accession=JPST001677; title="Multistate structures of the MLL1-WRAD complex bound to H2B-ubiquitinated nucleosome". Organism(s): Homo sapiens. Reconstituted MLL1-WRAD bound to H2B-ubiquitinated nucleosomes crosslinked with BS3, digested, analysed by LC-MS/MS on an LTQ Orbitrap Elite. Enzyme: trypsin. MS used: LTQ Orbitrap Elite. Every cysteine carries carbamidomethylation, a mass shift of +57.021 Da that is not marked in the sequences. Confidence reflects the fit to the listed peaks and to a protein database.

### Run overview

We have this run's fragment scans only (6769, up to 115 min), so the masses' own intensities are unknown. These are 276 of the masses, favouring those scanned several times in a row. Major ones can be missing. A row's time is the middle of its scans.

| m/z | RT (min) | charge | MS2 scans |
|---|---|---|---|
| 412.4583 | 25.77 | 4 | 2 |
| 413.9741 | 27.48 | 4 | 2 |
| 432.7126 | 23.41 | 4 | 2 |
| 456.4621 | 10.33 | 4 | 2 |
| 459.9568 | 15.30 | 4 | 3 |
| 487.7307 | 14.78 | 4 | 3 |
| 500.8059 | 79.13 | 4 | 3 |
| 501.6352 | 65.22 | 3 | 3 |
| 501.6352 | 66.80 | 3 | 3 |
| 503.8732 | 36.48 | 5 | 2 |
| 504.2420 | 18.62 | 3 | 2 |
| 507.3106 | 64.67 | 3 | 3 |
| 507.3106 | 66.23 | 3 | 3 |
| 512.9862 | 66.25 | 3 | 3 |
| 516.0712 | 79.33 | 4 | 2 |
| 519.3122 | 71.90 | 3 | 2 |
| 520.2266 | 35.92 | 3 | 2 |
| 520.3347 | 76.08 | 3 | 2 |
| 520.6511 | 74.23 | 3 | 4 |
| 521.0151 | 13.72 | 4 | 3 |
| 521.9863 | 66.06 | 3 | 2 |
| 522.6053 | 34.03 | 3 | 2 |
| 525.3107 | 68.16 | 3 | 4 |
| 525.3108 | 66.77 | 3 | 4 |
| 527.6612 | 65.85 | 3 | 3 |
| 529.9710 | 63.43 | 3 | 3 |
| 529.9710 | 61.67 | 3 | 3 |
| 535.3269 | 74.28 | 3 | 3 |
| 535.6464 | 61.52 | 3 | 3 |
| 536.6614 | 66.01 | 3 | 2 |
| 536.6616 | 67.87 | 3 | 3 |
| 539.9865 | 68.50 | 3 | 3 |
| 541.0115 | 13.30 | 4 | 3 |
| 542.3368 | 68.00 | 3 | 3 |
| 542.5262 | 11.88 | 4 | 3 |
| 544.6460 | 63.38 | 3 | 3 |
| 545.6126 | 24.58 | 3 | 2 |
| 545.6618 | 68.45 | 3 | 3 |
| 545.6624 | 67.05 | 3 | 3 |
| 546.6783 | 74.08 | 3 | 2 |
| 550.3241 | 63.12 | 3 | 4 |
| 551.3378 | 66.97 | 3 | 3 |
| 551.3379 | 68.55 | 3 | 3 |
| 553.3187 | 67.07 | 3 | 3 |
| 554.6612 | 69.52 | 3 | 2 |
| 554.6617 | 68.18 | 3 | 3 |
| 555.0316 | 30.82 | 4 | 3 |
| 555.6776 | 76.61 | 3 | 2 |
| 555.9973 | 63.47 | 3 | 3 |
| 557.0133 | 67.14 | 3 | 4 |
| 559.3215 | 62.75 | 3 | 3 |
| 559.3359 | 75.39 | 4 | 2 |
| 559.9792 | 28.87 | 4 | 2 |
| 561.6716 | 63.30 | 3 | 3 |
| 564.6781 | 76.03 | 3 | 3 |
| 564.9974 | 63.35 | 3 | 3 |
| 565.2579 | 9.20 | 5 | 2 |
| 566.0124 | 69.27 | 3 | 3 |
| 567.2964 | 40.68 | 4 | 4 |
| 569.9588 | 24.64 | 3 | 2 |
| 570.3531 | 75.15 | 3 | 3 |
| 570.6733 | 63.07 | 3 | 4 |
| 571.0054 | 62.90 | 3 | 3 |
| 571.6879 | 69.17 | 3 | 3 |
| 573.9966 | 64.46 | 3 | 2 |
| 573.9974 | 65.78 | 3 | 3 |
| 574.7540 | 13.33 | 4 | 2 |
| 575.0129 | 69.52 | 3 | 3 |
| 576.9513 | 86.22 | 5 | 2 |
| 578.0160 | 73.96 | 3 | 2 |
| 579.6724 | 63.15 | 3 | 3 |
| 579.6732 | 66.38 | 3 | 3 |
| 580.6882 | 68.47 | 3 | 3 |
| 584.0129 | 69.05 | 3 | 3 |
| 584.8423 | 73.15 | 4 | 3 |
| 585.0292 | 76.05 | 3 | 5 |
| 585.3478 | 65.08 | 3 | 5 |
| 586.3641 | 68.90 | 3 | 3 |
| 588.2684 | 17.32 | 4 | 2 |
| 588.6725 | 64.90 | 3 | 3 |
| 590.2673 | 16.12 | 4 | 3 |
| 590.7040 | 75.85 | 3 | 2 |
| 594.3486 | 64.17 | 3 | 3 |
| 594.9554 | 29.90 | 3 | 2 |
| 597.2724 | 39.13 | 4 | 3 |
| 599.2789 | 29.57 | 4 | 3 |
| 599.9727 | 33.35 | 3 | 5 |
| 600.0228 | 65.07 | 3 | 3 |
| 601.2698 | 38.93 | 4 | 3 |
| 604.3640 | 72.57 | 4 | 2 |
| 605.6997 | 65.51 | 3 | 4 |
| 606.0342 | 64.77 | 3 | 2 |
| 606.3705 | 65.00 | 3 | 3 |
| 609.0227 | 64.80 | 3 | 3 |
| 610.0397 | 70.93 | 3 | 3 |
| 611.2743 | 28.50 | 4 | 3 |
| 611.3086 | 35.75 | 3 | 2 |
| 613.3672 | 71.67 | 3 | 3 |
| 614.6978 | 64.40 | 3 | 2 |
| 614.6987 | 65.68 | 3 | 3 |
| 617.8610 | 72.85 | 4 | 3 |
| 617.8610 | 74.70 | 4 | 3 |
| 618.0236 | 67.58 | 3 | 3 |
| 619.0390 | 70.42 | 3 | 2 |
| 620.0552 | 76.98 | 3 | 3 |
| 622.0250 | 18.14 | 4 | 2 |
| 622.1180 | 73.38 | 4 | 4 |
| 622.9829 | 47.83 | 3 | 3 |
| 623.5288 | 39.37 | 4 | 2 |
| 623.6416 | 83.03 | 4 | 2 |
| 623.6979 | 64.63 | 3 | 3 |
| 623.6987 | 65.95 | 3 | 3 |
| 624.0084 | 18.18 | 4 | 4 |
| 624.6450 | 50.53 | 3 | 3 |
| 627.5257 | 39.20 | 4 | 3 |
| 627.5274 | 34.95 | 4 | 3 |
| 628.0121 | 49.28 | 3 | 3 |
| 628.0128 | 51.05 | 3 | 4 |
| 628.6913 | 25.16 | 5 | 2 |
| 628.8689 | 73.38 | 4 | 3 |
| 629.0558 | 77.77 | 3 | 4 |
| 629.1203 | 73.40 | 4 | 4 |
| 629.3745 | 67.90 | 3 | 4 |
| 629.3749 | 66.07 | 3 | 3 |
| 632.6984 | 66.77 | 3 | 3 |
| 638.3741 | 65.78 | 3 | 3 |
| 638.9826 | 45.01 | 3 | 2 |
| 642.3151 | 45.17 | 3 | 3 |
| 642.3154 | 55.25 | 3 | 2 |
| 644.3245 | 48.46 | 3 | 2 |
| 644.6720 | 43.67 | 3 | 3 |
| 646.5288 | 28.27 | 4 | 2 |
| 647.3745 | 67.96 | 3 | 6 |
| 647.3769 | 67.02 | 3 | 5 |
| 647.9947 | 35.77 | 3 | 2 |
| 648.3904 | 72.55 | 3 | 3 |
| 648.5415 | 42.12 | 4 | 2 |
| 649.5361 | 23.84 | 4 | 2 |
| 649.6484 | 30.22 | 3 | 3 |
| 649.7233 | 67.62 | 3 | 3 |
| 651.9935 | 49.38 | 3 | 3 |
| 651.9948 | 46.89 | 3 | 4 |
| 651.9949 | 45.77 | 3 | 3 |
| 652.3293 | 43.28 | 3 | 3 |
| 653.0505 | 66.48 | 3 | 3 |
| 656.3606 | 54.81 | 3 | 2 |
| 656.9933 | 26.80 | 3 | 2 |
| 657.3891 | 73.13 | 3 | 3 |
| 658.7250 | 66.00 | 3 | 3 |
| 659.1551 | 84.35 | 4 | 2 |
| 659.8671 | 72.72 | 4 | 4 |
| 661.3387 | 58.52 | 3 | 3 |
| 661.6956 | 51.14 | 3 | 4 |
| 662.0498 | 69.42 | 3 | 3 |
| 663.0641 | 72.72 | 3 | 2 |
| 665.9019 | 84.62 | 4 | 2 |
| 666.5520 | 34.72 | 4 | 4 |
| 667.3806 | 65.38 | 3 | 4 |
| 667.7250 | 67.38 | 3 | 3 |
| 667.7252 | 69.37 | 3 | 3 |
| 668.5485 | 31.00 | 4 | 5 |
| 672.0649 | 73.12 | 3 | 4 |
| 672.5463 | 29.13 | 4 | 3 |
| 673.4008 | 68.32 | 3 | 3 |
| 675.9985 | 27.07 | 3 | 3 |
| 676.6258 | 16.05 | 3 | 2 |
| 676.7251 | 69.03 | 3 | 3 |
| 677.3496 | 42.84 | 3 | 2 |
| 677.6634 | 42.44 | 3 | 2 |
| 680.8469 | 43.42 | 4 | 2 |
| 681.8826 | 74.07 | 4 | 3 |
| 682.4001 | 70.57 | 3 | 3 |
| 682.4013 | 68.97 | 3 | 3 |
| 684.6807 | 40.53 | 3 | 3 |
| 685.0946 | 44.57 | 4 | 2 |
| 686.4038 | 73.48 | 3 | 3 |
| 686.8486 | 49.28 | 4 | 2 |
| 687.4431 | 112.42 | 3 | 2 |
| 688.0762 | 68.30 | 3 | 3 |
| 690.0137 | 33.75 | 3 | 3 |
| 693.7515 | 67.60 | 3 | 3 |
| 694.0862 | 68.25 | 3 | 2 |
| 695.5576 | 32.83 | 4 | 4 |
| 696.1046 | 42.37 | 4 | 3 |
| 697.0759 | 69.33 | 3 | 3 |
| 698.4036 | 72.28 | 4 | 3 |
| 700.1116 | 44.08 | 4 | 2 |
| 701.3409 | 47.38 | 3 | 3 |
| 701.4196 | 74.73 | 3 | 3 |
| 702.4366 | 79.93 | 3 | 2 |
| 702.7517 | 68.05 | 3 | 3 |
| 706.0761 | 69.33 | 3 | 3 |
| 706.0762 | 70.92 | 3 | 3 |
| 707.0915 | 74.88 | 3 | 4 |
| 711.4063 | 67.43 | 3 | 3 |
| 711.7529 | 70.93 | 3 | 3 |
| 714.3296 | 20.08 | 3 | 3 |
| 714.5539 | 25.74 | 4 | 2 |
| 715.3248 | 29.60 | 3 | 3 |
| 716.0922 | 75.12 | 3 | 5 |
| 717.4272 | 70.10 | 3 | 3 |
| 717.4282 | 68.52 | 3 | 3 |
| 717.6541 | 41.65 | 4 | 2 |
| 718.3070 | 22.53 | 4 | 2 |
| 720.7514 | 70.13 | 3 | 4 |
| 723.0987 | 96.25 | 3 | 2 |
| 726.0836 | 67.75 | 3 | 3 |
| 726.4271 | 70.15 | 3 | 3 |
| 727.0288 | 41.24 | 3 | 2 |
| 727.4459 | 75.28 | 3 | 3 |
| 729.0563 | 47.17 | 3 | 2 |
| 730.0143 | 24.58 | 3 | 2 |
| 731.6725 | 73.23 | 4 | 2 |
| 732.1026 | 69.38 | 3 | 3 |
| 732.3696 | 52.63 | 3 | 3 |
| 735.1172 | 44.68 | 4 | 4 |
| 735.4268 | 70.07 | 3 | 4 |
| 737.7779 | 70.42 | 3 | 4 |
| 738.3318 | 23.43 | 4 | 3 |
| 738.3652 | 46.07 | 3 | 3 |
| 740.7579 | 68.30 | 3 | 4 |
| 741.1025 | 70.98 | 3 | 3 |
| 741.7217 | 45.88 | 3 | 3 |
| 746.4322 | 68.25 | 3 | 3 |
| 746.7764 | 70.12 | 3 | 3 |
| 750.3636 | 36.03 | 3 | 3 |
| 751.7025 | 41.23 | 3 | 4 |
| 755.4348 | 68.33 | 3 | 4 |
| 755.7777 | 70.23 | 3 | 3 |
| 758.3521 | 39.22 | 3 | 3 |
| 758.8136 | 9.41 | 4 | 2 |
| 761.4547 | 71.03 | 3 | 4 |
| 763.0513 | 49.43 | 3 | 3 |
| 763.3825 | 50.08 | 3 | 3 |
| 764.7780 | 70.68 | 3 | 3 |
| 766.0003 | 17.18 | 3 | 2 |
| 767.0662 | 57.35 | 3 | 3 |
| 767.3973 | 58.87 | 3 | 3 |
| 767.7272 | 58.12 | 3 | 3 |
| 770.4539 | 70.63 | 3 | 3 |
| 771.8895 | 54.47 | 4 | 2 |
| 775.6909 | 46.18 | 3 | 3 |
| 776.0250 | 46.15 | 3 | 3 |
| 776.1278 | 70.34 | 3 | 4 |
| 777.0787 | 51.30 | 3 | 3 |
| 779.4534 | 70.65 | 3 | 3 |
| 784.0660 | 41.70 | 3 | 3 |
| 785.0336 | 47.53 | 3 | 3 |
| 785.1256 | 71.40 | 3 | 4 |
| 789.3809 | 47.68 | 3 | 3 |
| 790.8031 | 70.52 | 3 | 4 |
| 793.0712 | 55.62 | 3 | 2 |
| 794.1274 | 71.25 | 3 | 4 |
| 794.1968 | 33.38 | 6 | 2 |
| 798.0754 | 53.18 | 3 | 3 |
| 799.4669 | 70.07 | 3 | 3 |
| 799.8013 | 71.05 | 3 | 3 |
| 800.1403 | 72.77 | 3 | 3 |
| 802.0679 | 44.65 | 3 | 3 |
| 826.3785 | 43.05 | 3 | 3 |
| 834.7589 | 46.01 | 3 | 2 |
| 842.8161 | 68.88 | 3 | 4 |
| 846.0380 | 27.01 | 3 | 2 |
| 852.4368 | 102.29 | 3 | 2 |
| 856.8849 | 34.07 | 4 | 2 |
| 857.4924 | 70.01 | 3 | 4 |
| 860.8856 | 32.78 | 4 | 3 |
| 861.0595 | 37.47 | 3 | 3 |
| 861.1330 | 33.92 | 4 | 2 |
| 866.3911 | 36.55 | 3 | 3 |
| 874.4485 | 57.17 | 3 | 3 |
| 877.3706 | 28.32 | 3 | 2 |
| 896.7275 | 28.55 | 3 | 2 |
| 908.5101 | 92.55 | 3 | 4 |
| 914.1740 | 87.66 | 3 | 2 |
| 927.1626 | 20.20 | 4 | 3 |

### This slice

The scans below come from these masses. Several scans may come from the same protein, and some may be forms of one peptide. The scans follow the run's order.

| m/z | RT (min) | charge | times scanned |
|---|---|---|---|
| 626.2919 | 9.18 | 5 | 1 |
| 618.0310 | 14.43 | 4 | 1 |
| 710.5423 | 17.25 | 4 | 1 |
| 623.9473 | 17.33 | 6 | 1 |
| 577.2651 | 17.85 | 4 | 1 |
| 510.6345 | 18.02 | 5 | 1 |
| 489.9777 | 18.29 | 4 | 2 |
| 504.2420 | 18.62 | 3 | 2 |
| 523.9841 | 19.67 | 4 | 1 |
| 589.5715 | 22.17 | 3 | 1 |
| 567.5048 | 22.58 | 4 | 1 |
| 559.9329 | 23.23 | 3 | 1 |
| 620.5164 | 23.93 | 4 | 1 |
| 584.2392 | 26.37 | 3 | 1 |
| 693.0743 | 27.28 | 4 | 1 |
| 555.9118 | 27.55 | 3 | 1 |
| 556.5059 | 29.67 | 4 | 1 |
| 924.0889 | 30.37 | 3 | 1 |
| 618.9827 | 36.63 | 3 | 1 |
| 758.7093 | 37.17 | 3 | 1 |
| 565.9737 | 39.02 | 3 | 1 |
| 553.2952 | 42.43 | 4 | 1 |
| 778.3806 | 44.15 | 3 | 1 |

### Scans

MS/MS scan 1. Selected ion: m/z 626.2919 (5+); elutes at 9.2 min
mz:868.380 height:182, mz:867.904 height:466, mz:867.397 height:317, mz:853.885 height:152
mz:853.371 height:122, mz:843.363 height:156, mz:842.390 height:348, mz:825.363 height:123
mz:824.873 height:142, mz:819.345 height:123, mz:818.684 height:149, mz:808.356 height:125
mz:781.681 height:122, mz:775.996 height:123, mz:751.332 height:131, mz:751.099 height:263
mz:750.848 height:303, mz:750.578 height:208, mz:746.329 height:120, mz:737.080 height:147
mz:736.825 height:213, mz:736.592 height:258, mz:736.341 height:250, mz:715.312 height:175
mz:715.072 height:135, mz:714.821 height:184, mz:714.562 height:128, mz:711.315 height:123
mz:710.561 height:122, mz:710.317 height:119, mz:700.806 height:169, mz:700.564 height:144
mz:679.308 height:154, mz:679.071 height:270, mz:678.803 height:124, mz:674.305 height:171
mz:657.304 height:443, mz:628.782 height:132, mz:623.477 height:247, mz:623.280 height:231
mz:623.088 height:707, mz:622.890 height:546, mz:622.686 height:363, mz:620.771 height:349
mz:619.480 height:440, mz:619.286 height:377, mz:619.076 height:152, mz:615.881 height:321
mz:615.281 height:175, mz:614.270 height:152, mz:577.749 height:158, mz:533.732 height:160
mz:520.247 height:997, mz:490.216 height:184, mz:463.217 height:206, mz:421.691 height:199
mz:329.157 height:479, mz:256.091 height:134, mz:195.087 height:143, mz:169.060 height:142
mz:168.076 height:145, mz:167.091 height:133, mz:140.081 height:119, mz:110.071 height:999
Top candidate: QGSGSGQSPSRGRHGSGLGHSSSHGQHGSGSGR
Estimated probability: 60%
Source protein: Hornerin (HRNR, Q86YZ3), a common contaminant, if the peptide is right
Assigned peaks:
| m/z | ion |
|---|---|
| 110.071 | H immonium |
| 520.247 | y6 |
| 623.088 | precursor-NH3(5+) iso1 |
| 622.890 | precursor-NH3(5+) |
| 329.157 | y7(2+) |
| 867.904 | b19-NH3(2+) iso1 |
| 657.304 | y7 |
| 622.686 | precursor-H2O(5+) |
| 620.771 | y13(2+) |
| 842.390 | y9 |
| 867.397 | b19-NH3(2+) |
| 463.217 | y5 |
| 421.691 | y9(2+) |
| 490.216 | y10(2+) |
| 533.732 | y11(2+) |
| 168.076 | b2-H2O |
| 195.087 | int. HG |
| 169.060 | b2-NH3 |
| 256.091 | b3-NH3 |
| 167.091 | int. HG-CO |
| 825.363 | y9-NH3 |
| 781.681 | b25(3+) |
| 710.317 | b15-NH3(2+) |

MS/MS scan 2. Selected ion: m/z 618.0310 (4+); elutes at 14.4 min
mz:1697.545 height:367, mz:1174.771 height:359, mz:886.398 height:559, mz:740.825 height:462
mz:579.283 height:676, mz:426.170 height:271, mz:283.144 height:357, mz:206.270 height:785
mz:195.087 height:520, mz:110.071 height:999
Top candidate: HGSGSGQSPGHGQRGSGSGQSPSYGR
Estimated probability: 60%
Source protein: Hornerin (HRNR, Q86YZ3), a common contaminant, if the peptide is right
Assigned peaks:
| m/z | ion |
|---|---|
| 110.071 | H immonium |
| 579.283 | y5 |
| 886.398 | y18(2+) |
| 195.087 | b2 |
| 426.170 | b5 |

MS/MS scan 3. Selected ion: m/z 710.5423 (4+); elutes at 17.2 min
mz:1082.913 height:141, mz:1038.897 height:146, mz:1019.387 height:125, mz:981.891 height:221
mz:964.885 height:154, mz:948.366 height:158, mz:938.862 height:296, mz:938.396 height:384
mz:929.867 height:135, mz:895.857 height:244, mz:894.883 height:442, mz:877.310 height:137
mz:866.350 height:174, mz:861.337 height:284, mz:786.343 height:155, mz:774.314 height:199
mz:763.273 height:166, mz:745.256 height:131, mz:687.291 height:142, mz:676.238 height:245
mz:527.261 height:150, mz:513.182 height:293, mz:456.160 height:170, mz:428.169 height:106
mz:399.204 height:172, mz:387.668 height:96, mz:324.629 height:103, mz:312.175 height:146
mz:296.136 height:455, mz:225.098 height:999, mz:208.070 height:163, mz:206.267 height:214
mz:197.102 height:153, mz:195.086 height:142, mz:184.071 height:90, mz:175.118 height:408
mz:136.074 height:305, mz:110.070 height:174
Top candidate: SHACGYSNSSGCGRPQNASSSCQSHR
Estimated probability: 99%
Source protein: Filaggrin-2 (FLG2, Q5D862), a common contaminant
Assigned peaks:
| m/z | ion |
|---|---|
| 225.098 | b2 |
| 296.136 | b3 |
| 894.883 | y16(2+) |
| 175.118 | y1 |
| 938.396 | y17(2+) |
| 136.074 | Y immonium |
| 513.182 | b5 |
| 861.337 | y7 |
| 676.238 | b6 |
| 981.891 | y18(2+) |
| 774.314 | y6 |
| 110.070 | H immonium |
| 866.350 | y15(2+) |
| 399.204 | y3 |
| 456.160 | b4 |
| 763.273 | b7 |
| 948.366 | y8 |
| 786.343 | y14(2+) |
| 197.102 | a2 |
| 527.261 | y4 |
| 312.175 | y2 |
| 687.291 | y5 |
| 877.310 | b8 |
| 929.867 | y17-NH3(2+) |
| 745.256 | b7-H2O |
| 428.169 | a4 |
| 387.668 | y6(2+) |

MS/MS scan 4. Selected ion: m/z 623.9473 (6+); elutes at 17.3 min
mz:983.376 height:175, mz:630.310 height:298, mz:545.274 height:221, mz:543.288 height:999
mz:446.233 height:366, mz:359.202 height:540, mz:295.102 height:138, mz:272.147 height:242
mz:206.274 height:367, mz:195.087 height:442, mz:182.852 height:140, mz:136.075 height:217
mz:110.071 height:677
Top candidate: HGSSSGSSSSYGQHGSGSRQSLGHGQHGSGSGQSPSPSR at M+1
Estimated probability: 55%
Source protein: Hornerin (HRNR, Q86YZ3), a common contaminant, if the peptide is right
Assigned peaks:
| m/z | ion |
|---|---|
| 543.288 | y5 |
| 110.071 | H immonium |
| 359.202 | y3 |
| 195.087 | b2 |
| 446.233 | y4 |
| 272.147 | y5(2+) |
| 136.075 | Y immonium |

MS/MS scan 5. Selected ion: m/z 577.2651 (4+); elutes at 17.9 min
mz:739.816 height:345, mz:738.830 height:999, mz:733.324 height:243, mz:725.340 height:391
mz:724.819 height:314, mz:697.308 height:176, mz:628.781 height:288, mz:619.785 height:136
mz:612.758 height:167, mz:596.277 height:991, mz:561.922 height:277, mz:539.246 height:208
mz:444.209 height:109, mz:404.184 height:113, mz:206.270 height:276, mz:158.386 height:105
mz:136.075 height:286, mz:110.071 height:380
Top candidate: GRHESGSRQSSSYGPHGYGSGR
Estimated probability: 60%
Source protein: Hornerin (HRNR, Q86YZ3), a common contaminant, if the peptide is right
Assigned peaks:
| m/z | ion |
|---|---|
| 738.830 | b14(2+) |
| 596.277 | y6 |
| 110.071 | H immonium |
| 136.075 | Y immonium |
| 619.785 | b12-H2O(2+) |
| 444.209 | y9(2+) |

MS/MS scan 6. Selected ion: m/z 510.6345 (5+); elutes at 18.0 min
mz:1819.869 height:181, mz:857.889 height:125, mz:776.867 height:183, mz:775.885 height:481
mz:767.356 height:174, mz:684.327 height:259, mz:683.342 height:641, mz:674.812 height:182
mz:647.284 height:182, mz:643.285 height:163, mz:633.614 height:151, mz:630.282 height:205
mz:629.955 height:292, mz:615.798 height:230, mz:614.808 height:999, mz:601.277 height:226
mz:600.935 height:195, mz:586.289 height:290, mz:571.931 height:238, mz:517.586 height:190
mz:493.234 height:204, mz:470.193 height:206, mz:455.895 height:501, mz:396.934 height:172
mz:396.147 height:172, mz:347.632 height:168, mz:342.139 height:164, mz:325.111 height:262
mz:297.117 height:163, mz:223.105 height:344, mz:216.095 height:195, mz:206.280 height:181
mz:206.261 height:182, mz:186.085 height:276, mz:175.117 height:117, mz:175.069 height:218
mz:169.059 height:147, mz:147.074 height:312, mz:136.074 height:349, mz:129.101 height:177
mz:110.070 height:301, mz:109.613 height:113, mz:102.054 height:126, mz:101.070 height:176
Top candidate: QGSSAGSSSSYGQHGSGSRQSLGHSR
Estimated probability: 90%
Source protein: Hornerin (HRNR, Q86YZ3), a common contaminant
Assigned peaks:
| m/z | ion |
|---|---|
| 614.808 | y12(2+) |
| 683.342 | y13(2+) |
| 455.895 | y13(3+) |
| 775.885 | y15(2+) |
| 136.074 | Y immonium |
| 147.074 | int. SS-CO |
| 110.070 | H immonium |
| 629.955 | y18(3+) |
| 586.289 | y11(2+) |
| 186.085 | b2 |
| 571.931 | y16(3+) |
| 175.069 | int. SS |
| 470.193 | b6-H2O |
| 216.095 | int. QS |
| 517.586 | y15(3+) |
| 674.812 | y13-NH3(2+) |
| 101.070 | a1 |
| 767.356 | y15-NH3(2+) |
| 342.139 | b4-H2O |
| 169.059 | b2-NH3 |
| 175.117 | y1 |

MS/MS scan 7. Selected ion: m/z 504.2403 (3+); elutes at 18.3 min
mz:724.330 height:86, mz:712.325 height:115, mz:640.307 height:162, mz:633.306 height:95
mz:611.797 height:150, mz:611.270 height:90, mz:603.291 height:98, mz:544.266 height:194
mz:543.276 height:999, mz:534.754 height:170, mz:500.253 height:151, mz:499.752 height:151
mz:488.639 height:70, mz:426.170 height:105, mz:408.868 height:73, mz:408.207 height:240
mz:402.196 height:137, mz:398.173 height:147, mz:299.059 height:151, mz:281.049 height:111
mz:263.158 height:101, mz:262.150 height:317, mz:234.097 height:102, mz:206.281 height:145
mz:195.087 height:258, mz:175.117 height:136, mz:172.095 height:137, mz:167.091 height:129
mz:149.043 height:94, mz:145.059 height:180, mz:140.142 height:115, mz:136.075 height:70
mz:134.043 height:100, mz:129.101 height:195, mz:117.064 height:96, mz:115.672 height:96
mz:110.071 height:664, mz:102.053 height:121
Top candidate: SGSGHSSGLGHRESR
Estimated probability: 99%
Source protein: Hornerin (HRNR, Q86YZ3), a common contaminant
Assigned peaks:
| m/z | ion |
|---|---|
| 543.276 | y10(2+) |
| 110.071 | H immonium |
| 262.150 | y2 |
| 195.087 | int. GH |
| 145.059 | b2 |
| 534.754 | y10-NH3(2+) |
| 640.307 | y12(2+) |
| 500.253 | y9(2+) iso1 |
| 499.752 | y9(2+) |
| 611.797 | y11(2+) |
| 398.173 | a5 |
| 175.117 | y1 |
| 167.091 | int. GH-CO |
| 102.053 | E immonium |
| 712.325 | y14(2+) |
| 426.170 | b5 |
| 603.291 | y11-NH3(2+) |
| 117.064 | a2 |
| 724.330 | y6-NH3 |

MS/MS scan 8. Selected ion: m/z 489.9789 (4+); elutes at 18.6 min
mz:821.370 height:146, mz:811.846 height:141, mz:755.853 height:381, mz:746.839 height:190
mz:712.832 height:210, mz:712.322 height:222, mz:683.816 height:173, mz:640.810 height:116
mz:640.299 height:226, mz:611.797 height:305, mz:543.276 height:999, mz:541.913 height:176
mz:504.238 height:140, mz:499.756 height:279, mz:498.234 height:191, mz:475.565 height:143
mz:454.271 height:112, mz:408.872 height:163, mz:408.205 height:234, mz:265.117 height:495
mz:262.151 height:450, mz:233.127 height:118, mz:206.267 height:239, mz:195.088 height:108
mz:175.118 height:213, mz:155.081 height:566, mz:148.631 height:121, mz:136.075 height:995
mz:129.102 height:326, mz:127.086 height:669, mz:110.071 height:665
Relative to scan 7, this peptide measures about 446.19 Da heavier. Recurring here: scan 7's y1, y2, y9(2+), y10(2+) and y11(2+).
Top candidate: GPYESGSGHSSGLGHRESR
Estimated probability: 90%
Source protein: Hornerin (HRNR, Q86YZ3), a common contaminant
Assigned peaks:
| m/z | ion |
|---|---|
| 543.276 | y10(2+) |
| 136.075 | Y immonium |
| 127.086 | a2 |
| 110.071 | H immonium |
| 155.081 | b2 |
| 262.151 | y2 |
| 755.853 | y15(2+) |
| 611.797 | y11(2+) |
| 499.756 | y9(2+) |
| 408.205 | y11(3+) |
| 175.118 | y1 |
| 746.839 | y15-H2O(2+) |
| 504.238 | y15(3+) |
| 195.088 | int. GH |

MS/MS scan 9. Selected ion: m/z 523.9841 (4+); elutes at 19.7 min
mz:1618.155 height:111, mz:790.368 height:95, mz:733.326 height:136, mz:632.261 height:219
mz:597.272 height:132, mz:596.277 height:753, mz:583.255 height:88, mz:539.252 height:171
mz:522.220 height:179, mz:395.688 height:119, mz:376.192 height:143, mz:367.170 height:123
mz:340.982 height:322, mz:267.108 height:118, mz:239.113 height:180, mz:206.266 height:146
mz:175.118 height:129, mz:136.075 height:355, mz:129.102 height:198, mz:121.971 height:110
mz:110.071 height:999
Top candidate: HESGSRQSSSYGPHGYGSGR
Estimated probability: 90%
Source protein: Hornerin (HRNR, Q86YZ3), a common contaminant
Assigned peaks:
| m/z | ion |
|---|---|
| 110.071 | H immonium |
| 596.277 | y6 |
| 136.075 | Y immonium |
| 632.261 | b12(2+) |
| 239.113 | a2 |
| 522.220 | b10(2+) |
| 539.252 | y5 |
| 376.192 | y4 |
| 733.326 | y7 |
| 175.118 | y1 |
| 367.170 | y7(2+) |
| 267.108 | b2 |

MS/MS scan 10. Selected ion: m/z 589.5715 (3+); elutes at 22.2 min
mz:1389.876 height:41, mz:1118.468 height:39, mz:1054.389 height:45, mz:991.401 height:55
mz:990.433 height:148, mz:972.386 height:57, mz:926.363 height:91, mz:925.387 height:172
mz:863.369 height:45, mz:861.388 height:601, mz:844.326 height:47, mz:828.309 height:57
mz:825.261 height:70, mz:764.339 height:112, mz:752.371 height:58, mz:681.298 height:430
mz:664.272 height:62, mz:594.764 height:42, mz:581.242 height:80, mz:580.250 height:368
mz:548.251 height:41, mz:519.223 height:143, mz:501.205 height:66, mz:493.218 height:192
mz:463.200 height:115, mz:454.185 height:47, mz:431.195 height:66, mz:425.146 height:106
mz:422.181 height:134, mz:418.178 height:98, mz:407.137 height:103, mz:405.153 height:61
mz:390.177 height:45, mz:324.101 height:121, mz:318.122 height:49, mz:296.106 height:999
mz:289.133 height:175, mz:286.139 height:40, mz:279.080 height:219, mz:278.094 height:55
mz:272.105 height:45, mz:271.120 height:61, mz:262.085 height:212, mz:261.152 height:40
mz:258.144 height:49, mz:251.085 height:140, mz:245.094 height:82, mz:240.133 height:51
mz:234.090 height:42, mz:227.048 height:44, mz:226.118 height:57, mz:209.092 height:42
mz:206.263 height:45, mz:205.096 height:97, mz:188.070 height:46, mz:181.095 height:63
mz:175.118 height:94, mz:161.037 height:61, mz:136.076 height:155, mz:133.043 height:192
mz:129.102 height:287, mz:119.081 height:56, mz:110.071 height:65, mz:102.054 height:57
Top candidate: CYTCKEPM(ox)TSASCR
Estimated probability: 95%
Source protein: Secreted Ly-6/uPAR-related protein 1 (SLURP1, P55000)
Assigned peaks:
| m/z | ion |
|---|---|
| 296.106 | a2 |
| 861.388 | y8-CH4SO |
| 681.298 | y6 |
| 580.250 | y5 |
| 262.085 | int. TC |
| 133.043 | a1 |
| 493.218 | y4 |
| 289.133 | int. CK |
| 925.387 | y8 |
| 136.076 | Y immonium |
| 990.433 | y9-CH4SO |
| 519.223 | int. TCKE |
| 422.181 | y3 |
| 324.101 | b2 |
| 463.200 | y8(2+) |
| 764.339 | y7-CH4SO |
| 425.146 | b3 |
| 407.137 | b3-H2O |
| 418.178 | int. CKE |
| 175.118 | y1 |
| 245.094 | int. PM(ox) |
| 431.195 | y8-CH4SO(2+) |
| 664.272 | y6-NH3 |
| 405.153 | y3-NH3 |
| 102.054 | E immonium |
| 240.133 | int. KE-H2O |
| 318.122 | y2-NH3 |
| 258.144 | int. KE |
| 390.177 | int. TCK |
| 234.090 | int. TC-CO |

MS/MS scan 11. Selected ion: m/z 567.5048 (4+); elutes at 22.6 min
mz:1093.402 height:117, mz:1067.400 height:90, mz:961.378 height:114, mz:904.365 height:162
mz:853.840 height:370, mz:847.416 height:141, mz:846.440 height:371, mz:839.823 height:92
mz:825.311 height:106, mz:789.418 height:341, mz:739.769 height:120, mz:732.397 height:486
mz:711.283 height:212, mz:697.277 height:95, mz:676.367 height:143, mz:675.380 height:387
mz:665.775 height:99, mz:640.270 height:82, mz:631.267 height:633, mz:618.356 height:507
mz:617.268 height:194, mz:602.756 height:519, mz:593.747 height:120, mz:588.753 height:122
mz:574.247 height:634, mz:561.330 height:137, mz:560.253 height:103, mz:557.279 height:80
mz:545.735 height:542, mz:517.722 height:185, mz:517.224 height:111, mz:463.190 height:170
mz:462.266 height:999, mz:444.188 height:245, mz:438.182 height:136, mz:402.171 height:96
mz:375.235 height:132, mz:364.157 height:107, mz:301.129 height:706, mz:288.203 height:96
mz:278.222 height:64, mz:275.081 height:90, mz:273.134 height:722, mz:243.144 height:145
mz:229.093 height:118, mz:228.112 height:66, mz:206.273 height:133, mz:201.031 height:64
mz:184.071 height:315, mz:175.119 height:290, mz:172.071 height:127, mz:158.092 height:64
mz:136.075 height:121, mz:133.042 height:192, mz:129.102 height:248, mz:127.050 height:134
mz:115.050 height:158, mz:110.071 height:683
Top candidate: HYSSSRSGGGGGGGGCGGGGGVSSLR
Estimated probability: 99%
Source protein: Keratin, type I cytoskeletal 10 (KRT10, P13645) (or a close relative), a common contaminant
Assigned peaks:
| m/z | ion |
|---|---|
| 462.266 | y4 |
| 273.134 | a2 |
| 301.129 | b2 |
| 110.071 | H immonium |
| 574.247 | b13(2+) |
| 631.267 | b15(2+) |
| 545.735 | b12(2+) |
| 602.756 | b14(2+) |
| 618.356 | y6 |
| 732.397 | y8 |
| 675.380 | y7 |
| 846.440 | y10 |
| 853.840 | b21(2+) |
| 789.418 | y9 |
| 175.119 | y1 |
| 711.283 | b16(2+) |
| 133.042 | C(cam) immonium |
| 115.050 | int. GG |
| 561.330 | y5 |
| 375.235 | y3 |
| 172.071 | int. GGG |
| 136.075 | Y immonium |
| 593.747 | b14-H2O(2+) |
| 229.093 | b4-H2O(2+) |
| 517.224 | b11(2+) |
| 364.157 | b12(3+) |
| 288.203 | y2 |
| 402.171 | b14(3+) |
| 275.081 | int. GGC |
| 158.092 | y1-NH3 |

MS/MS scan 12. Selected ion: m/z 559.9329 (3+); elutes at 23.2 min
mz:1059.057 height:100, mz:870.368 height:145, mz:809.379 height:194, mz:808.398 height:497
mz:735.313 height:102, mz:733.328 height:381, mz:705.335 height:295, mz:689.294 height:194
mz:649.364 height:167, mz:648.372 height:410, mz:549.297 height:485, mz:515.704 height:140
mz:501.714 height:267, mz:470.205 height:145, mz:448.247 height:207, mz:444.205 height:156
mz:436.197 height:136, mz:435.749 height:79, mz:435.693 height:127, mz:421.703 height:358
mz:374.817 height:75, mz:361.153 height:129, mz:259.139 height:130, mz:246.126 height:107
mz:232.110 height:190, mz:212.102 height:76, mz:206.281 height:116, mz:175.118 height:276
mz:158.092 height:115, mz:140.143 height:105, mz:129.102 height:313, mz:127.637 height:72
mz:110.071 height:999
Top candidate: CLRDSTHCVTTATR
Estimated probability: 90%
Source protein: Secreted Ly-6/uPAR domain-containing protein 2 (SLURP2, P0DP57) (or a close relative)
Assigned peaks:
| m/z | ion |
|---|---|
| 110.071 | H immonium |
| 808.398 | y7 |
| 549.297 | y5 |
| 648.372 | y6 |
| 733.328 | b6 |
| 705.335 | a6 |
| 175.118 | y1 |
| 448.247 | y4 |
| 515.704 | b8(2+) |
| 436.197 | b7(2+) iso1 |
| 259.139 | y2-NH3 |
| 361.153 | int. CVT |
| 435.693 | b7(2+) |
| 158.092 | y1-NH3 |
| 246.126 | a2 |

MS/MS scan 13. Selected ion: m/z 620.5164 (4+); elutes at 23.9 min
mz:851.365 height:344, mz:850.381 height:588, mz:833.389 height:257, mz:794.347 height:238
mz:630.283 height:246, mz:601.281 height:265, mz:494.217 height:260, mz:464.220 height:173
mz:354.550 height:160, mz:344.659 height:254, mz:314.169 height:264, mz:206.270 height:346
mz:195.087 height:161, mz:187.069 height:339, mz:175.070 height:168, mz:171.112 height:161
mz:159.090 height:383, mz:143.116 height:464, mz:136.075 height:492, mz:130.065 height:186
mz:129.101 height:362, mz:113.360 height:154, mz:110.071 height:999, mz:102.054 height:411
Top candidate: SGYRHSSWSEGEEHGYSSGHSR
Estimated probability: 90%
Source protein: Filaggrin-2 (FLG2, Q5D862), a common contaminant
Assigned peaks:
| m/z | ion |
|---|---|
| 110.071 | H immonium |
| 850.381 | y8 |
| 136.075 | Y immonium |
| 102.054 | E immonium |
| 159.090 | W immonium |
| 187.069 | int. EG |
| 601.281 | b5 |
| 494.217 | y9(2+) |
| 344.659 | b6(2+) |
| 630.283 | y6 |
| 464.220 | b4 |
| 175.070 | int. SS |
| 195.087 | int. HG |

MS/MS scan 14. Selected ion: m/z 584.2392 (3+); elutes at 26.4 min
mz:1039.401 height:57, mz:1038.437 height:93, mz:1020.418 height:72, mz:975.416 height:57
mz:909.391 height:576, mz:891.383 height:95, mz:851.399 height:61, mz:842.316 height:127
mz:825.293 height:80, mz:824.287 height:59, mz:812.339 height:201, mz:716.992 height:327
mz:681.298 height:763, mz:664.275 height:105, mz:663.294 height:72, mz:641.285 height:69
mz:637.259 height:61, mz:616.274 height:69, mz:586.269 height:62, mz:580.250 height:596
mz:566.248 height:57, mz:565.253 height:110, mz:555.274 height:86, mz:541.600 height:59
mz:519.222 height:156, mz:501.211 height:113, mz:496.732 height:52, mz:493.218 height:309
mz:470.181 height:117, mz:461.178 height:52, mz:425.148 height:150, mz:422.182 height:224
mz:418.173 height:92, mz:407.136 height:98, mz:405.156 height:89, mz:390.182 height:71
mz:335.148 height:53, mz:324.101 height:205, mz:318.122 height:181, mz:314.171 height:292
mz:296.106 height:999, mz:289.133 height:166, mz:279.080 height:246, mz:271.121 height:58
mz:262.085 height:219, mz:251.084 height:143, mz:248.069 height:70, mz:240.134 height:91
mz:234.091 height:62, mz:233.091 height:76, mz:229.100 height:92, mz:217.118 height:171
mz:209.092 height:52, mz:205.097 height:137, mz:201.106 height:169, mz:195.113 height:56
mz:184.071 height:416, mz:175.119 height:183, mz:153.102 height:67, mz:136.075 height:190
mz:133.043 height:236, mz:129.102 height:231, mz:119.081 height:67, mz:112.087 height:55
Compared with scan 10, this peptide measures about 16.00 Da lighter. Shared peaks include scan 10's b2, b3, y1, y3, y4, y5 and y6. Shifted by that mass: that scan's y8 to 909.391.
Top candidate: CYTCKEPMTSASCR
Estimated probability: 99%
Source protein: Secreted Ly-6/uPAR-related protein 1 (SLURP1, P55000)
Assigned peaks:
| m/z | ion |
|---|---|
| 296.106 | a2 |
| 681.298 | y6 |
| 580.250 | y5 |
| 909.391 | y8 |
| 493.218 | y4 |
| 133.043 | a1 |
| 422.182 | y3 |
| 262.085 | int. TC |
| 324.101 | b2 |
| 812.339 | y7 |
| 136.075 | Y immonium |
| 175.119 | y1 |
| 318.122 | y2-NH3 |
| 201.106 | int. PM-CO |
| 289.133 | int. CK |
| 519.222 | int. TCKE |
| 425.148 | b3 |
| 842.316 | b6 |
| 664.275 | y6-NH3 |
| 407.136 | b3-H2O |
| 891.383 | y8-H2O |
| 1038.437 | y9 |
| 229.100 | int. PM |
| 418.173 | int. CKE |
| 405.156 | y3-NH3 |
| 825.293 | b6-NH3 |
| 1020.418 | y9-H2O |
| 390.182 | int. TCK |
| 248.069 | int. SC |
| 234.091 | int. TC-CO |
| 112.087 | R-NH3 immonium |
| 335.148 | y2 |
| 461.178 | b7-H2O(2+) |

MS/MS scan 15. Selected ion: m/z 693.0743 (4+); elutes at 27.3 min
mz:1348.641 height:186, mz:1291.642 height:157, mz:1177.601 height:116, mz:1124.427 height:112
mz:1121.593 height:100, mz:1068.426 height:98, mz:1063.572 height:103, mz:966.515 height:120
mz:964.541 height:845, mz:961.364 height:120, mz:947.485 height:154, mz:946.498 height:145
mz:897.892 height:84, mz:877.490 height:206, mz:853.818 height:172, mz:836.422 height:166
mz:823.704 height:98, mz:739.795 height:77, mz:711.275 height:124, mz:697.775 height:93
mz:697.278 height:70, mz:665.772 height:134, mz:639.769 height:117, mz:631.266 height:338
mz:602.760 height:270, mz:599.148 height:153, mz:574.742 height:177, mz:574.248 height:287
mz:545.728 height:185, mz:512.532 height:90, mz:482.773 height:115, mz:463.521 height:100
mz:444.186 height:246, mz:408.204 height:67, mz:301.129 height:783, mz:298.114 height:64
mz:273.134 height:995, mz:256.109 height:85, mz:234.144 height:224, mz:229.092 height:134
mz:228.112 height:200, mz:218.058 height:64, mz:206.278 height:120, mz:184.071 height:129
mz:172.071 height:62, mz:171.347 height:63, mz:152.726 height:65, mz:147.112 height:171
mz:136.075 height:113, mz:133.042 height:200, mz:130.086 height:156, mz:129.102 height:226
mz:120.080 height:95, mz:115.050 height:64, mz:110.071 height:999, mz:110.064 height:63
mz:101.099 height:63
Against scan 11, the neutral mass is about 502.28 Da heavier. Shared peaks include that scan's b2, b12(2+), b13(2+), b14(2+), b15(2+) and b16(2+). Shifted by that mass: that scan's y4 to 964.541 (y9 here).
Top candidate: HYSSSRSGGGGGGGGCGGGGGVSSLRISSSK
Estimated probability: 90%
Source protein: Keratin, type I cytoskeletal 10 (KRT10, P13645) (or a close relative), a common contaminant
Assigned peaks:
| m/z | ion |
|---|---|
| 110.071 | H immonium |
| 273.134 | a2 |
| 964.541 | y9 |
| 301.129 | b2 |
| 631.266 | b15(2+) |
| 574.248 | b13(2+) |
| 602.760 | b14(2+) |
| 129.102 | y1-H2O |
| 234.144 | y2 |
| 133.042 | C(cam) immonium |
| 545.728 | b12(2+) |
| 147.112 | y1 |
| 130.086 | y1-NH3 |
| 229.092 | b4-H2O(2+) |
| 711.275 | b16(2+) |
| 482.773 | y9(2+) |
| 136.075 | Y immonium |
| 512.532 | b18(3+) |
| 739.795 | b17(2+) |
| 408.204 | y4 |
| 218.058 | int. GC |
| 115.050 | int. GG |
| 172.071 | int. GGG |

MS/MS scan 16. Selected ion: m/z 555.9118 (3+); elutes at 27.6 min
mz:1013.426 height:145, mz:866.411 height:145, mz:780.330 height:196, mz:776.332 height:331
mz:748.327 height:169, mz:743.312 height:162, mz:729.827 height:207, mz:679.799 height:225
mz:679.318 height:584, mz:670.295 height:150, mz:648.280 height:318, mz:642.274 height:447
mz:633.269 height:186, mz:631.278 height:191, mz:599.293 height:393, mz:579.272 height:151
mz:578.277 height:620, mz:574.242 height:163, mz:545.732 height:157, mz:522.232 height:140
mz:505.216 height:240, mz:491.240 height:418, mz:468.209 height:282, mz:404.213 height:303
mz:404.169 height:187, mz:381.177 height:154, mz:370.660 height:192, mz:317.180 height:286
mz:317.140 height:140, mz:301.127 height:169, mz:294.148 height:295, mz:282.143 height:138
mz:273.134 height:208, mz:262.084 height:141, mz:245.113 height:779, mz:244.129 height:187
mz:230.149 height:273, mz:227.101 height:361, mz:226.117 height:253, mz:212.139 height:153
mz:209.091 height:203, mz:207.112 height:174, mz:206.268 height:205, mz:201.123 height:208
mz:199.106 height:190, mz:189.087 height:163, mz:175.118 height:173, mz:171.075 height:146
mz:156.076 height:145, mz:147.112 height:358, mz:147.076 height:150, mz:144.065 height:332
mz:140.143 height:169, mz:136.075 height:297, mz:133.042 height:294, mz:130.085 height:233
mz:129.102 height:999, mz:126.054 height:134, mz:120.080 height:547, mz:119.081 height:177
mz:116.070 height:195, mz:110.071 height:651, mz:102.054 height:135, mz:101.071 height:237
Top candidate: (ac)-TTCSRQFTSSSSM(ox)K
Estimated probability: 99%
Source protein: Keratin, type I cytoskeletal 14 (KRT14, P02533) (or a close relative), a common contaminant
Assigned peaks:
| m/z | ion |
|---|---|
| 129.102 | y1-H2O |
| 245.113 | b2 |
| 578.277 | y6-CH4SO |
| 679.318 | y7-CH4SO |
| 120.080 | F immonium |
| 642.274 | y6 |
| 491.240 | y5-CH4SO |
| 227.101 | b2-H2O |
| 147.112 | y1 |
| 144.065 | b1 |
| 776.332 | b6 |
| 648.280 | b5 |
| 404.213 | y4-CH4SO |
| 294.148 | y2 |
| 133.042 | C(cam) immonium |
| 317.180 | y3-CH4SO |
| 468.209 | y4 |
| 230.149 | y2-CH4SO |
| 505.216 | int. TCSR |
| 101.071 | Q immonium |
| 130.085 | y1-NH3 |
| 116.070 | a1 |
| 404.169 | int. CSR |
| 743.312 | y7 |
| 381.177 | y3 |
| 579.272 | y10-NH3(2+) |

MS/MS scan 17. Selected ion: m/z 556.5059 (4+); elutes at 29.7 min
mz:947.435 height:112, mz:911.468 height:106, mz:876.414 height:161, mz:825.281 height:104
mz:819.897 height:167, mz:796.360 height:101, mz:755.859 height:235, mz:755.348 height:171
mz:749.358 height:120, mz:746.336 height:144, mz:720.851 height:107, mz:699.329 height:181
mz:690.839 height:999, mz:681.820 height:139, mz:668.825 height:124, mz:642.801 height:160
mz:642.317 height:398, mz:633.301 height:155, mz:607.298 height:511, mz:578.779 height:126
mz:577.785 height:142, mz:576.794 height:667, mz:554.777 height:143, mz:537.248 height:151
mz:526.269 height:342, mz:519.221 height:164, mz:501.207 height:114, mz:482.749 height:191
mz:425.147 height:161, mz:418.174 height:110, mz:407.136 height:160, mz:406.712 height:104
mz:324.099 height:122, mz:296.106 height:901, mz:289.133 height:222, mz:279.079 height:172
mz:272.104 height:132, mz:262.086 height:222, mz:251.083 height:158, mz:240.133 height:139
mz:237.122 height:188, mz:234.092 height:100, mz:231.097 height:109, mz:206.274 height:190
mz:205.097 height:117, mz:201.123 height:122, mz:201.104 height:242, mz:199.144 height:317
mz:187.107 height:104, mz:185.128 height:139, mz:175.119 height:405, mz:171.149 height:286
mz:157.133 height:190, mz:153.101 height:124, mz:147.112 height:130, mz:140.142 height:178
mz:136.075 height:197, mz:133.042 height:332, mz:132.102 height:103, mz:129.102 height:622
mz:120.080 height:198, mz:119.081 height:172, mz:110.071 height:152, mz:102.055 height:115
Top candidate: CYTCKEPMTSASCRTITR at M+1
Estimated probability: 99%
Source protein: Secreted Ly-6/uPAR-related protein 1 (SLURP1, P55000)
Assigned peaks:
| m/z | ion |
|---|---|
| 690.839 | y12(2+) |
| 296.106 | a2 |
| 576.794 | y10(2+) |
| 175.119 | y1 |
| 642.317 | y11(2+) |
| 526.269 | y9(2+) |
| 133.042 | a1 |
| 136.075 | Y immonium |
| 482.749 | y8(2+) |
| 755.348 | y13(2+) |
| 519.221 | int. TCKE |
| 425.147 | b3 |
| 407.136 | b3-H2O |
| 633.301 | y11-H2O(2+) |
| 324.099 | b2 |
| 102.055 | E immonium |
| 418.174 | int. CKE |
| 825.281 | b6-NH3 |

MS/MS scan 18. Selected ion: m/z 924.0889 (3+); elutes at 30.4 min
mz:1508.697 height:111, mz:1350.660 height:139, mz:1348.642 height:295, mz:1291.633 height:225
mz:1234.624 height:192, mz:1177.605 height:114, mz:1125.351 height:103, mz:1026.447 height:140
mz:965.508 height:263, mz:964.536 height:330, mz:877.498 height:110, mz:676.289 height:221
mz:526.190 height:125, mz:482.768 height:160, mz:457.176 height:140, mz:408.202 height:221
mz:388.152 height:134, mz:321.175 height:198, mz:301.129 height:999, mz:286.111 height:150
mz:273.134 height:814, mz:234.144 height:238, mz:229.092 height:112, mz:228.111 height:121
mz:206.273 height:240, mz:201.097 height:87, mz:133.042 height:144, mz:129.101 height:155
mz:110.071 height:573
Top candidate: HYSSSRSGGGGGGGGCGGGGGVSSLRISSSK at M+1
Estimated probability: 60%
Source protein: Keratin, type I cytoskeletal 10 (KRT10, P13645) (or a close relative), a common contaminant, if the peptide is right
Assigned peaks:
| m/z | ion |
|---|---|
| 301.129 | b2 |
| 273.134 | a2 |
| 110.071 | H immonium |
| 964.536 | y9 |
| 234.144 | y2 |
| 408.202 | y4 |
| 321.175 | y3 |
| 482.768 | y9(2+) |
| 129.101 | y1-H2O |
| 133.042 | C(cam) immonium |
| 457.176 | b4-H2O |
| 388.152 | b3 |
| 229.092 | b4-H2O(2+) |
| 877.498 | y8 |

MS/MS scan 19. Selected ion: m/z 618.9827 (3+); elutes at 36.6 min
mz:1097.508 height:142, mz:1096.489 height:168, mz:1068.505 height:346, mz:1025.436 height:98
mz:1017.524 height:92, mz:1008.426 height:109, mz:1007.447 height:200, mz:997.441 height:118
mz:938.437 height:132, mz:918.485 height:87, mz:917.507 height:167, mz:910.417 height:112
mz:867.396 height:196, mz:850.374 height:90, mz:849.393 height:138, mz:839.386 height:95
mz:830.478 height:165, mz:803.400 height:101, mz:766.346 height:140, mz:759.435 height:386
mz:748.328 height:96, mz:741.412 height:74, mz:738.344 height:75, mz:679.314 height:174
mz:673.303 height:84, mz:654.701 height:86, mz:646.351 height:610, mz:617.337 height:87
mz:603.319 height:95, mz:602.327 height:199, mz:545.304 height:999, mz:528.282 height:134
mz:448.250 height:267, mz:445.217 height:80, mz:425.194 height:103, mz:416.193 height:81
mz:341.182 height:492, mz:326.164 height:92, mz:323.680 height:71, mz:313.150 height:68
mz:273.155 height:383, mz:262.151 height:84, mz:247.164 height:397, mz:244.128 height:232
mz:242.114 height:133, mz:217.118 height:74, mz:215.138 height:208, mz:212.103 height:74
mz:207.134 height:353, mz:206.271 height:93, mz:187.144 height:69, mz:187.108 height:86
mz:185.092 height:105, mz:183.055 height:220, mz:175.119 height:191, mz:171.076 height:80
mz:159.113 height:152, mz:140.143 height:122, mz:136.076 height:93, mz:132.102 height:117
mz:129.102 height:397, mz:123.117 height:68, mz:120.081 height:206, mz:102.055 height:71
Top candidate: SGGSRSFSTASAITPSVSR
Estimated probability: 99%
Source protein: Keratin, type II cytoskeletal 5 (KRT5, P13647) (or a close relative), a common contaminant
Assigned peaks:
| m/z | ion |
|---|---|
| 545.304 | y5 |
| 646.351 | y6 |
| 759.435 | y7 |
| 273.155 | y5(2+) |
| 1068.505 | a12 |
| 448.250 | y4 |
| 215.138 | int. IT |
| 120.081 | F immonium |
| 1007.447 | b11-H2O |
| 867.396 | b9 |
| 175.119 | y1 |
| 679.314 | b7 |
| 1096.489 | b12 |
| 917.507 | y9 |
| 830.478 | y8 |
| 159.113 | int. SV-CO |
| 766.346 | b8 |
| 849.393 | b9-H2O |
| 528.282 | y5-NH3 |
| 938.437 | b10 |
| 1008.426 | b11-NH3 |
| 185.092 | int. PS |
| 425.194 | b9-H2O(2+) |
| 748.328 | b8-H2O |
| 850.374 | b9-NH3 |
| 187.108 | int. SV |
| 262.151 | y2 |
| 445.217 | b5 |
| 323.680 | y6(2+) |
| 187.144 | int. IT-CO |

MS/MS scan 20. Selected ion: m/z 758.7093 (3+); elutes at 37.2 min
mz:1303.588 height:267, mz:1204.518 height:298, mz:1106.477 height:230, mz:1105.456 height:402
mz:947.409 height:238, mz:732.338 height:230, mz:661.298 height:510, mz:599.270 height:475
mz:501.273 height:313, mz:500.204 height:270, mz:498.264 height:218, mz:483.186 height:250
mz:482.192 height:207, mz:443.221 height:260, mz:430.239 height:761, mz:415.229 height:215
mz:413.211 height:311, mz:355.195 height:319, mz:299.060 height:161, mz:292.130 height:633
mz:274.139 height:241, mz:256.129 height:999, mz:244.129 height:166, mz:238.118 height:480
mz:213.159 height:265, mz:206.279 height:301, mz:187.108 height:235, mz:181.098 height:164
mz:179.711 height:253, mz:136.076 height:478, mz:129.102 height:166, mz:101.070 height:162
Top candidate: VSSVPSNSNVVVGTTNACAPSAR
Estimated probability: 90%
Source protein: Keratin, type II cuticular Hb6 (KRT86, O43790) (or a close relative), a common contaminant
Assigned peaks:
| m/z | ion |
|---|---|
| 256.129 | b3-H2O |
| 430.239 | y4 |
| 661.298 | y6 |
| 599.270 | int. PSNSNV |
| 355.195 | b4-H2O |
| 501.273 | y5 |
| 413.211 | y4-NH3 |
| 500.204 | int. PSNSN |
| 274.139 | b3 |
| 187.108 | b2 |
| 732.338 | y7 |

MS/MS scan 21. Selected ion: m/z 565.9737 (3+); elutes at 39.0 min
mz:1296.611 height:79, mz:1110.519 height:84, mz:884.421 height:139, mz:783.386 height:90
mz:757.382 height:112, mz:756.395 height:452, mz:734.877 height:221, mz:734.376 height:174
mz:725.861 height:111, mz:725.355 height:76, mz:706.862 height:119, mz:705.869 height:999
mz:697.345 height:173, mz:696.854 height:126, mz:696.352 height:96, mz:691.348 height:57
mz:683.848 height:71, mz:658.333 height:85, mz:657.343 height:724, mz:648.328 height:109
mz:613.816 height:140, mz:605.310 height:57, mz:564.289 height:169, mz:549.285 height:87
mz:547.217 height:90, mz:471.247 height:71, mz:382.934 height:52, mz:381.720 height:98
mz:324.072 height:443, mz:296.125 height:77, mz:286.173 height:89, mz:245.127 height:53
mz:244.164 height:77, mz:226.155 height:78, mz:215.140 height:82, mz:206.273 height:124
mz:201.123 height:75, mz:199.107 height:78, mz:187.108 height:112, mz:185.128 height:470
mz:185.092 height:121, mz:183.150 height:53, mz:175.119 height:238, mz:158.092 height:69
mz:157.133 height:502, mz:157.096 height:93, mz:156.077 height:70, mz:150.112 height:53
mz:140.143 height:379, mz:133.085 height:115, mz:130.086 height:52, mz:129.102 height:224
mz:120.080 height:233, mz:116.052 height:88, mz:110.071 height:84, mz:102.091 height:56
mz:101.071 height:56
Top candidate: AITPSVSRTSFTSVSR
Estimated probability: 90%
Source protein: Keratin, type II cytoskeletal 5 (KRT5, P13647) (or a close relative), a common contaminant
Assigned peaks:
| m/z | ion |
|---|---|
| 705.869 | y13(2+) |
| 657.343 | y12(2+) |
| 157.133 | a2 |
| 185.128 | b2 |
| 756.395 | y14(2+) |
| 175.119 | y1 |
| 120.080 | F immonium |
| 697.345 | y13-NH3(2+) |
| 564.289 | y10(2+) |
| 613.816 | y11(2+) |
| 696.854 | y13-H2O(2+) |
| 185.092 | int. PS |
| 187.108 | int. SV |
| 648.328 | y12-H2O(2+) |
| 157.096 | int. PS-CO |
| 783.386 | y7 |
| 286.173 | b3 |
| 215.140 | int. IT |
| 199.107 | int. TP |
| 158.092 | y1-NH3 |
| 605.310 | y11-NH3(2+) |
| 245.127 | y2-NH3 |

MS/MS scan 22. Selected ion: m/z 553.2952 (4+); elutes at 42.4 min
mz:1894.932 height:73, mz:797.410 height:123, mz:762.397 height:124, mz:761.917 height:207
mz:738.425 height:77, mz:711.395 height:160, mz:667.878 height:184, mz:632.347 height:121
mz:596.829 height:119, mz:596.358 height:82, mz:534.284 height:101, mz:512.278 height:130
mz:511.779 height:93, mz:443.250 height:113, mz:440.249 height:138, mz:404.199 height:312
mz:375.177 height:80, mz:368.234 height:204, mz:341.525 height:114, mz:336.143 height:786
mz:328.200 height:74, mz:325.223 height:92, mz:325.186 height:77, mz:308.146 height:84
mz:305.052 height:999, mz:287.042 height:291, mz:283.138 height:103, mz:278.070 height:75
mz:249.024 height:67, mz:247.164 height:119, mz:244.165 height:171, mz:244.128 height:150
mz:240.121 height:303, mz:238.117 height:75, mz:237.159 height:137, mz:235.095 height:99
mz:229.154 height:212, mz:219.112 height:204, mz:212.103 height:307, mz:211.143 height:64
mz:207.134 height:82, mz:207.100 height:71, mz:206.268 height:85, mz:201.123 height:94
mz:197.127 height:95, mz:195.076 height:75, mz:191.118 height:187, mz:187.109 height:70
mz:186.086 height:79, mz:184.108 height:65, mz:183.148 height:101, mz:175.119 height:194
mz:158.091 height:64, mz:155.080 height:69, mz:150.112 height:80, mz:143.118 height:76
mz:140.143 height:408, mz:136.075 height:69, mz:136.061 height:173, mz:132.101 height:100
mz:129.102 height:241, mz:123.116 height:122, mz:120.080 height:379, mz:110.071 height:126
Top candidate: no peptide assigned

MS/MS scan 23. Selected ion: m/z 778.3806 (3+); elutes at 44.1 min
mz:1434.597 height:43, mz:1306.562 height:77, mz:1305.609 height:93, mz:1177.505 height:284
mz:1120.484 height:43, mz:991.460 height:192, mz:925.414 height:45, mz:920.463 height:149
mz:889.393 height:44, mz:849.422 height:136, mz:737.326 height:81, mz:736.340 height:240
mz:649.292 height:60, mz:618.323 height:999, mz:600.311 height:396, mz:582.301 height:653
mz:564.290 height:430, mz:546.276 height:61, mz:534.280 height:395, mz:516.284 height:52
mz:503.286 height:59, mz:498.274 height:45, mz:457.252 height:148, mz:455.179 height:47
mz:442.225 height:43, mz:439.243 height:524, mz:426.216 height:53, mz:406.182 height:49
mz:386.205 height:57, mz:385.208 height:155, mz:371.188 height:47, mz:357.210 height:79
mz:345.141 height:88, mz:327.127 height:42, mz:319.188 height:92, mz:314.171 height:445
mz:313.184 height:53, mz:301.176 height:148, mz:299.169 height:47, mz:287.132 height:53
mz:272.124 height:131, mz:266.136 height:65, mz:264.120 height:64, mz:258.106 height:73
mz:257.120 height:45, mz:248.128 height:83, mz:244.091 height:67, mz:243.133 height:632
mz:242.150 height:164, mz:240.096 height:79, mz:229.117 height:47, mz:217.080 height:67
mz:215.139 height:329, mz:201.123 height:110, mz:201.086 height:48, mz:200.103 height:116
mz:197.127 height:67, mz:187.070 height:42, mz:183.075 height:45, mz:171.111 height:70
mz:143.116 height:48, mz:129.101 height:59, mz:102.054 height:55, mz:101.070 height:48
Top candidate: LEAAVAQSEQQGEAALSDARCK at M+1
Estimated probability: 85%
Source protein: Keratin, type II cuticular Hb6 (KRT86, O43790) (or a close relative), a common contaminant
Assigned peaks:
| m/z | ion |
|---|---|
| 243.133 | b2 |
| 314.171 | b3 |
| 534.280 | y4 |
| 215.139 | a2 |
| 736.340 | y6 |
| 242.150 | int. AAV |
| 385.208 | b4 |
| 920.463 | y8 |
| 849.422 | y7 |
| 272.124 | int. EAA |
| 1305.609 | y12 |
| 345.141 | int. QSE |
| 240.096 | int. GEA-H2O |
| 357.210 | a4 |
| 258.106 | int. GEA |
| 129.101 | y1-H2O |
| 386.205 | int. VAQS |
| 102.054 | E immonium |
| 313.184 | int. AAVA |
| 101.070 | Q immonium |
| 299.169 | int. VAQ |
| 327.127 | int. QSE-H2O |

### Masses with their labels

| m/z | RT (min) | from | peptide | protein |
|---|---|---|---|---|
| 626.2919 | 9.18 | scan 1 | QGSGSGQSPSRGRHGSGLGHSSSHGQHGSGSGR (uncertain) | HRNR, a contaminant, if the peptide is right |
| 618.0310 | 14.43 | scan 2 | HGSGSGQSPGHGQRGSGSGQSPSYGR (uncertain) | HRNR, a contaminant, if the peptide is right |
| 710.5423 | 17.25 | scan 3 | SHACGYSNSSGCGRPQNASSSCQSHR | FLG2, a contaminant |
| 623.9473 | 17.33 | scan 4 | HGSSSGSSSSYGQHGSGSRQSLGHGQHGSGSGQSPSPSR at M+1 (uncertain) | HRNR, a contaminant, if the peptide is right |
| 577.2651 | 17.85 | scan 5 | GRHESGSRQSSSYGPHGYGSGR (uncertain) | HRNR, a contaminant, if the peptide is right |
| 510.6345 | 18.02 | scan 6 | QGSSAGSSSSYGQHGSGSRQSLGHSR | HRNR, a contaminant |
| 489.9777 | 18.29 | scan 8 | GPYESGSGHSSGLGHRESR | HRNR, a contaminant |
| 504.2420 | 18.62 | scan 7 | SGSGHSSGLGHRESR | HRNR, a contaminant |
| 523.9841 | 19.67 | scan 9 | HESGSRQSSSYGPHGYGSGR | HRNR, a contaminant |
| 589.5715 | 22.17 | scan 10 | CYTCKEPM(ox)TSASCR | SLURP1 |
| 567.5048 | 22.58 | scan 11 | HYSSSRSGGGGGGGGCGGGGGVSSLR | KRT10 (or a close relative), a contaminant |
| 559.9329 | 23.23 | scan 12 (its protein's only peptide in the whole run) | CLRDSTHCVTTATR | SLURP2 (or a close relative) (rests on one peptide) |
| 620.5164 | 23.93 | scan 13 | SGYRHSSWSEGEEHGYSSGHSR | FLG2, a contaminant |
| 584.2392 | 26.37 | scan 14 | CYTCKEPMTSASCR | SLURP1 |
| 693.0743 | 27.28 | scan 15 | HYSSSRSGGGGGGGGCGGGGGVSSLRISSSK | KRT10 (or a close relative), a contaminant |
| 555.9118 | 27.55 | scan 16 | (ac)-TTCSRQFTSSSSM(ox)K | KRT14 (or a close relative), a contaminant |
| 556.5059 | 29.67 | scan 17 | CYTCKEPMTSASCRTITR at M+1 | SLURP1 |
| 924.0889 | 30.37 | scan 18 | HYSSSRSGGGGGGGGCGGGGGVSSLRISSSK at M+1 (uncertain) | KRT10 (or a close relative), a contaminant, if the peptide is right |
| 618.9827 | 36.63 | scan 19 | SGGSRSFSTASAITPSVSR | KRT5 (or a close relative), a contaminant |
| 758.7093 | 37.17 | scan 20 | VSSVPSNSNVVVGTTNACAPSAR | KRT86 (or a close relative), a contaminant |
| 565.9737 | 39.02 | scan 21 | AITPSVSRTSFTSVSR | KRT5 (or a close relative), a contaminant |
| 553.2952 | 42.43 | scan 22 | unknown | - |
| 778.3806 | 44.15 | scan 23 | LEAAVAQSEQQGEAALSDARCK at M+1 | KRT86 (or a close relative), a contaminant |

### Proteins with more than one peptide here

- Scans 3 and 13: 2 peptides of Filaggrin-2 (FLG2, Q5D862), a common contaminant. These scans cover residues 127-148 and 277-302 of its 2391 residues.
- Scans 6, 7, 8 and 9: 4 peptides of Hornerin (HRNR, Q86YZ3), a common contaminant. These scans cover residues 507-532, 548-567 and 1038-1056 of its 2850 residues. Scans 1, 2, 4 and 5 may belong here too.
- Scans 10, 14 and 17: 2 peptides of Secreted Ly-6/uPAR-related protein 1 (SLURP1, P55000). These scans cover residues 25-42 of its 103 residues.
- Scans 11 and 15: 2 peptides of Keratin, type I cytoskeletal 10 (KRT10, P13645), a common contaminant. These scans cover residues 10-40 of its 584 residues. Scan 18 may belong here too.
- Scans 19 and 21: 2 peptides of Keratin, type II cytoskeletal 5 (KRT5, P13647), a common contaminant. These scans cover residues 11-37 of its 590 residues.
- Scans 20 and 23: 2 peptides of Keratin, type II cuticular Hb6 (KRT86, O43790), a common contaminant. These scans cover residues 346-367 and 453-475 of its 486 residues. 1 of the peptides could also come from a close relative.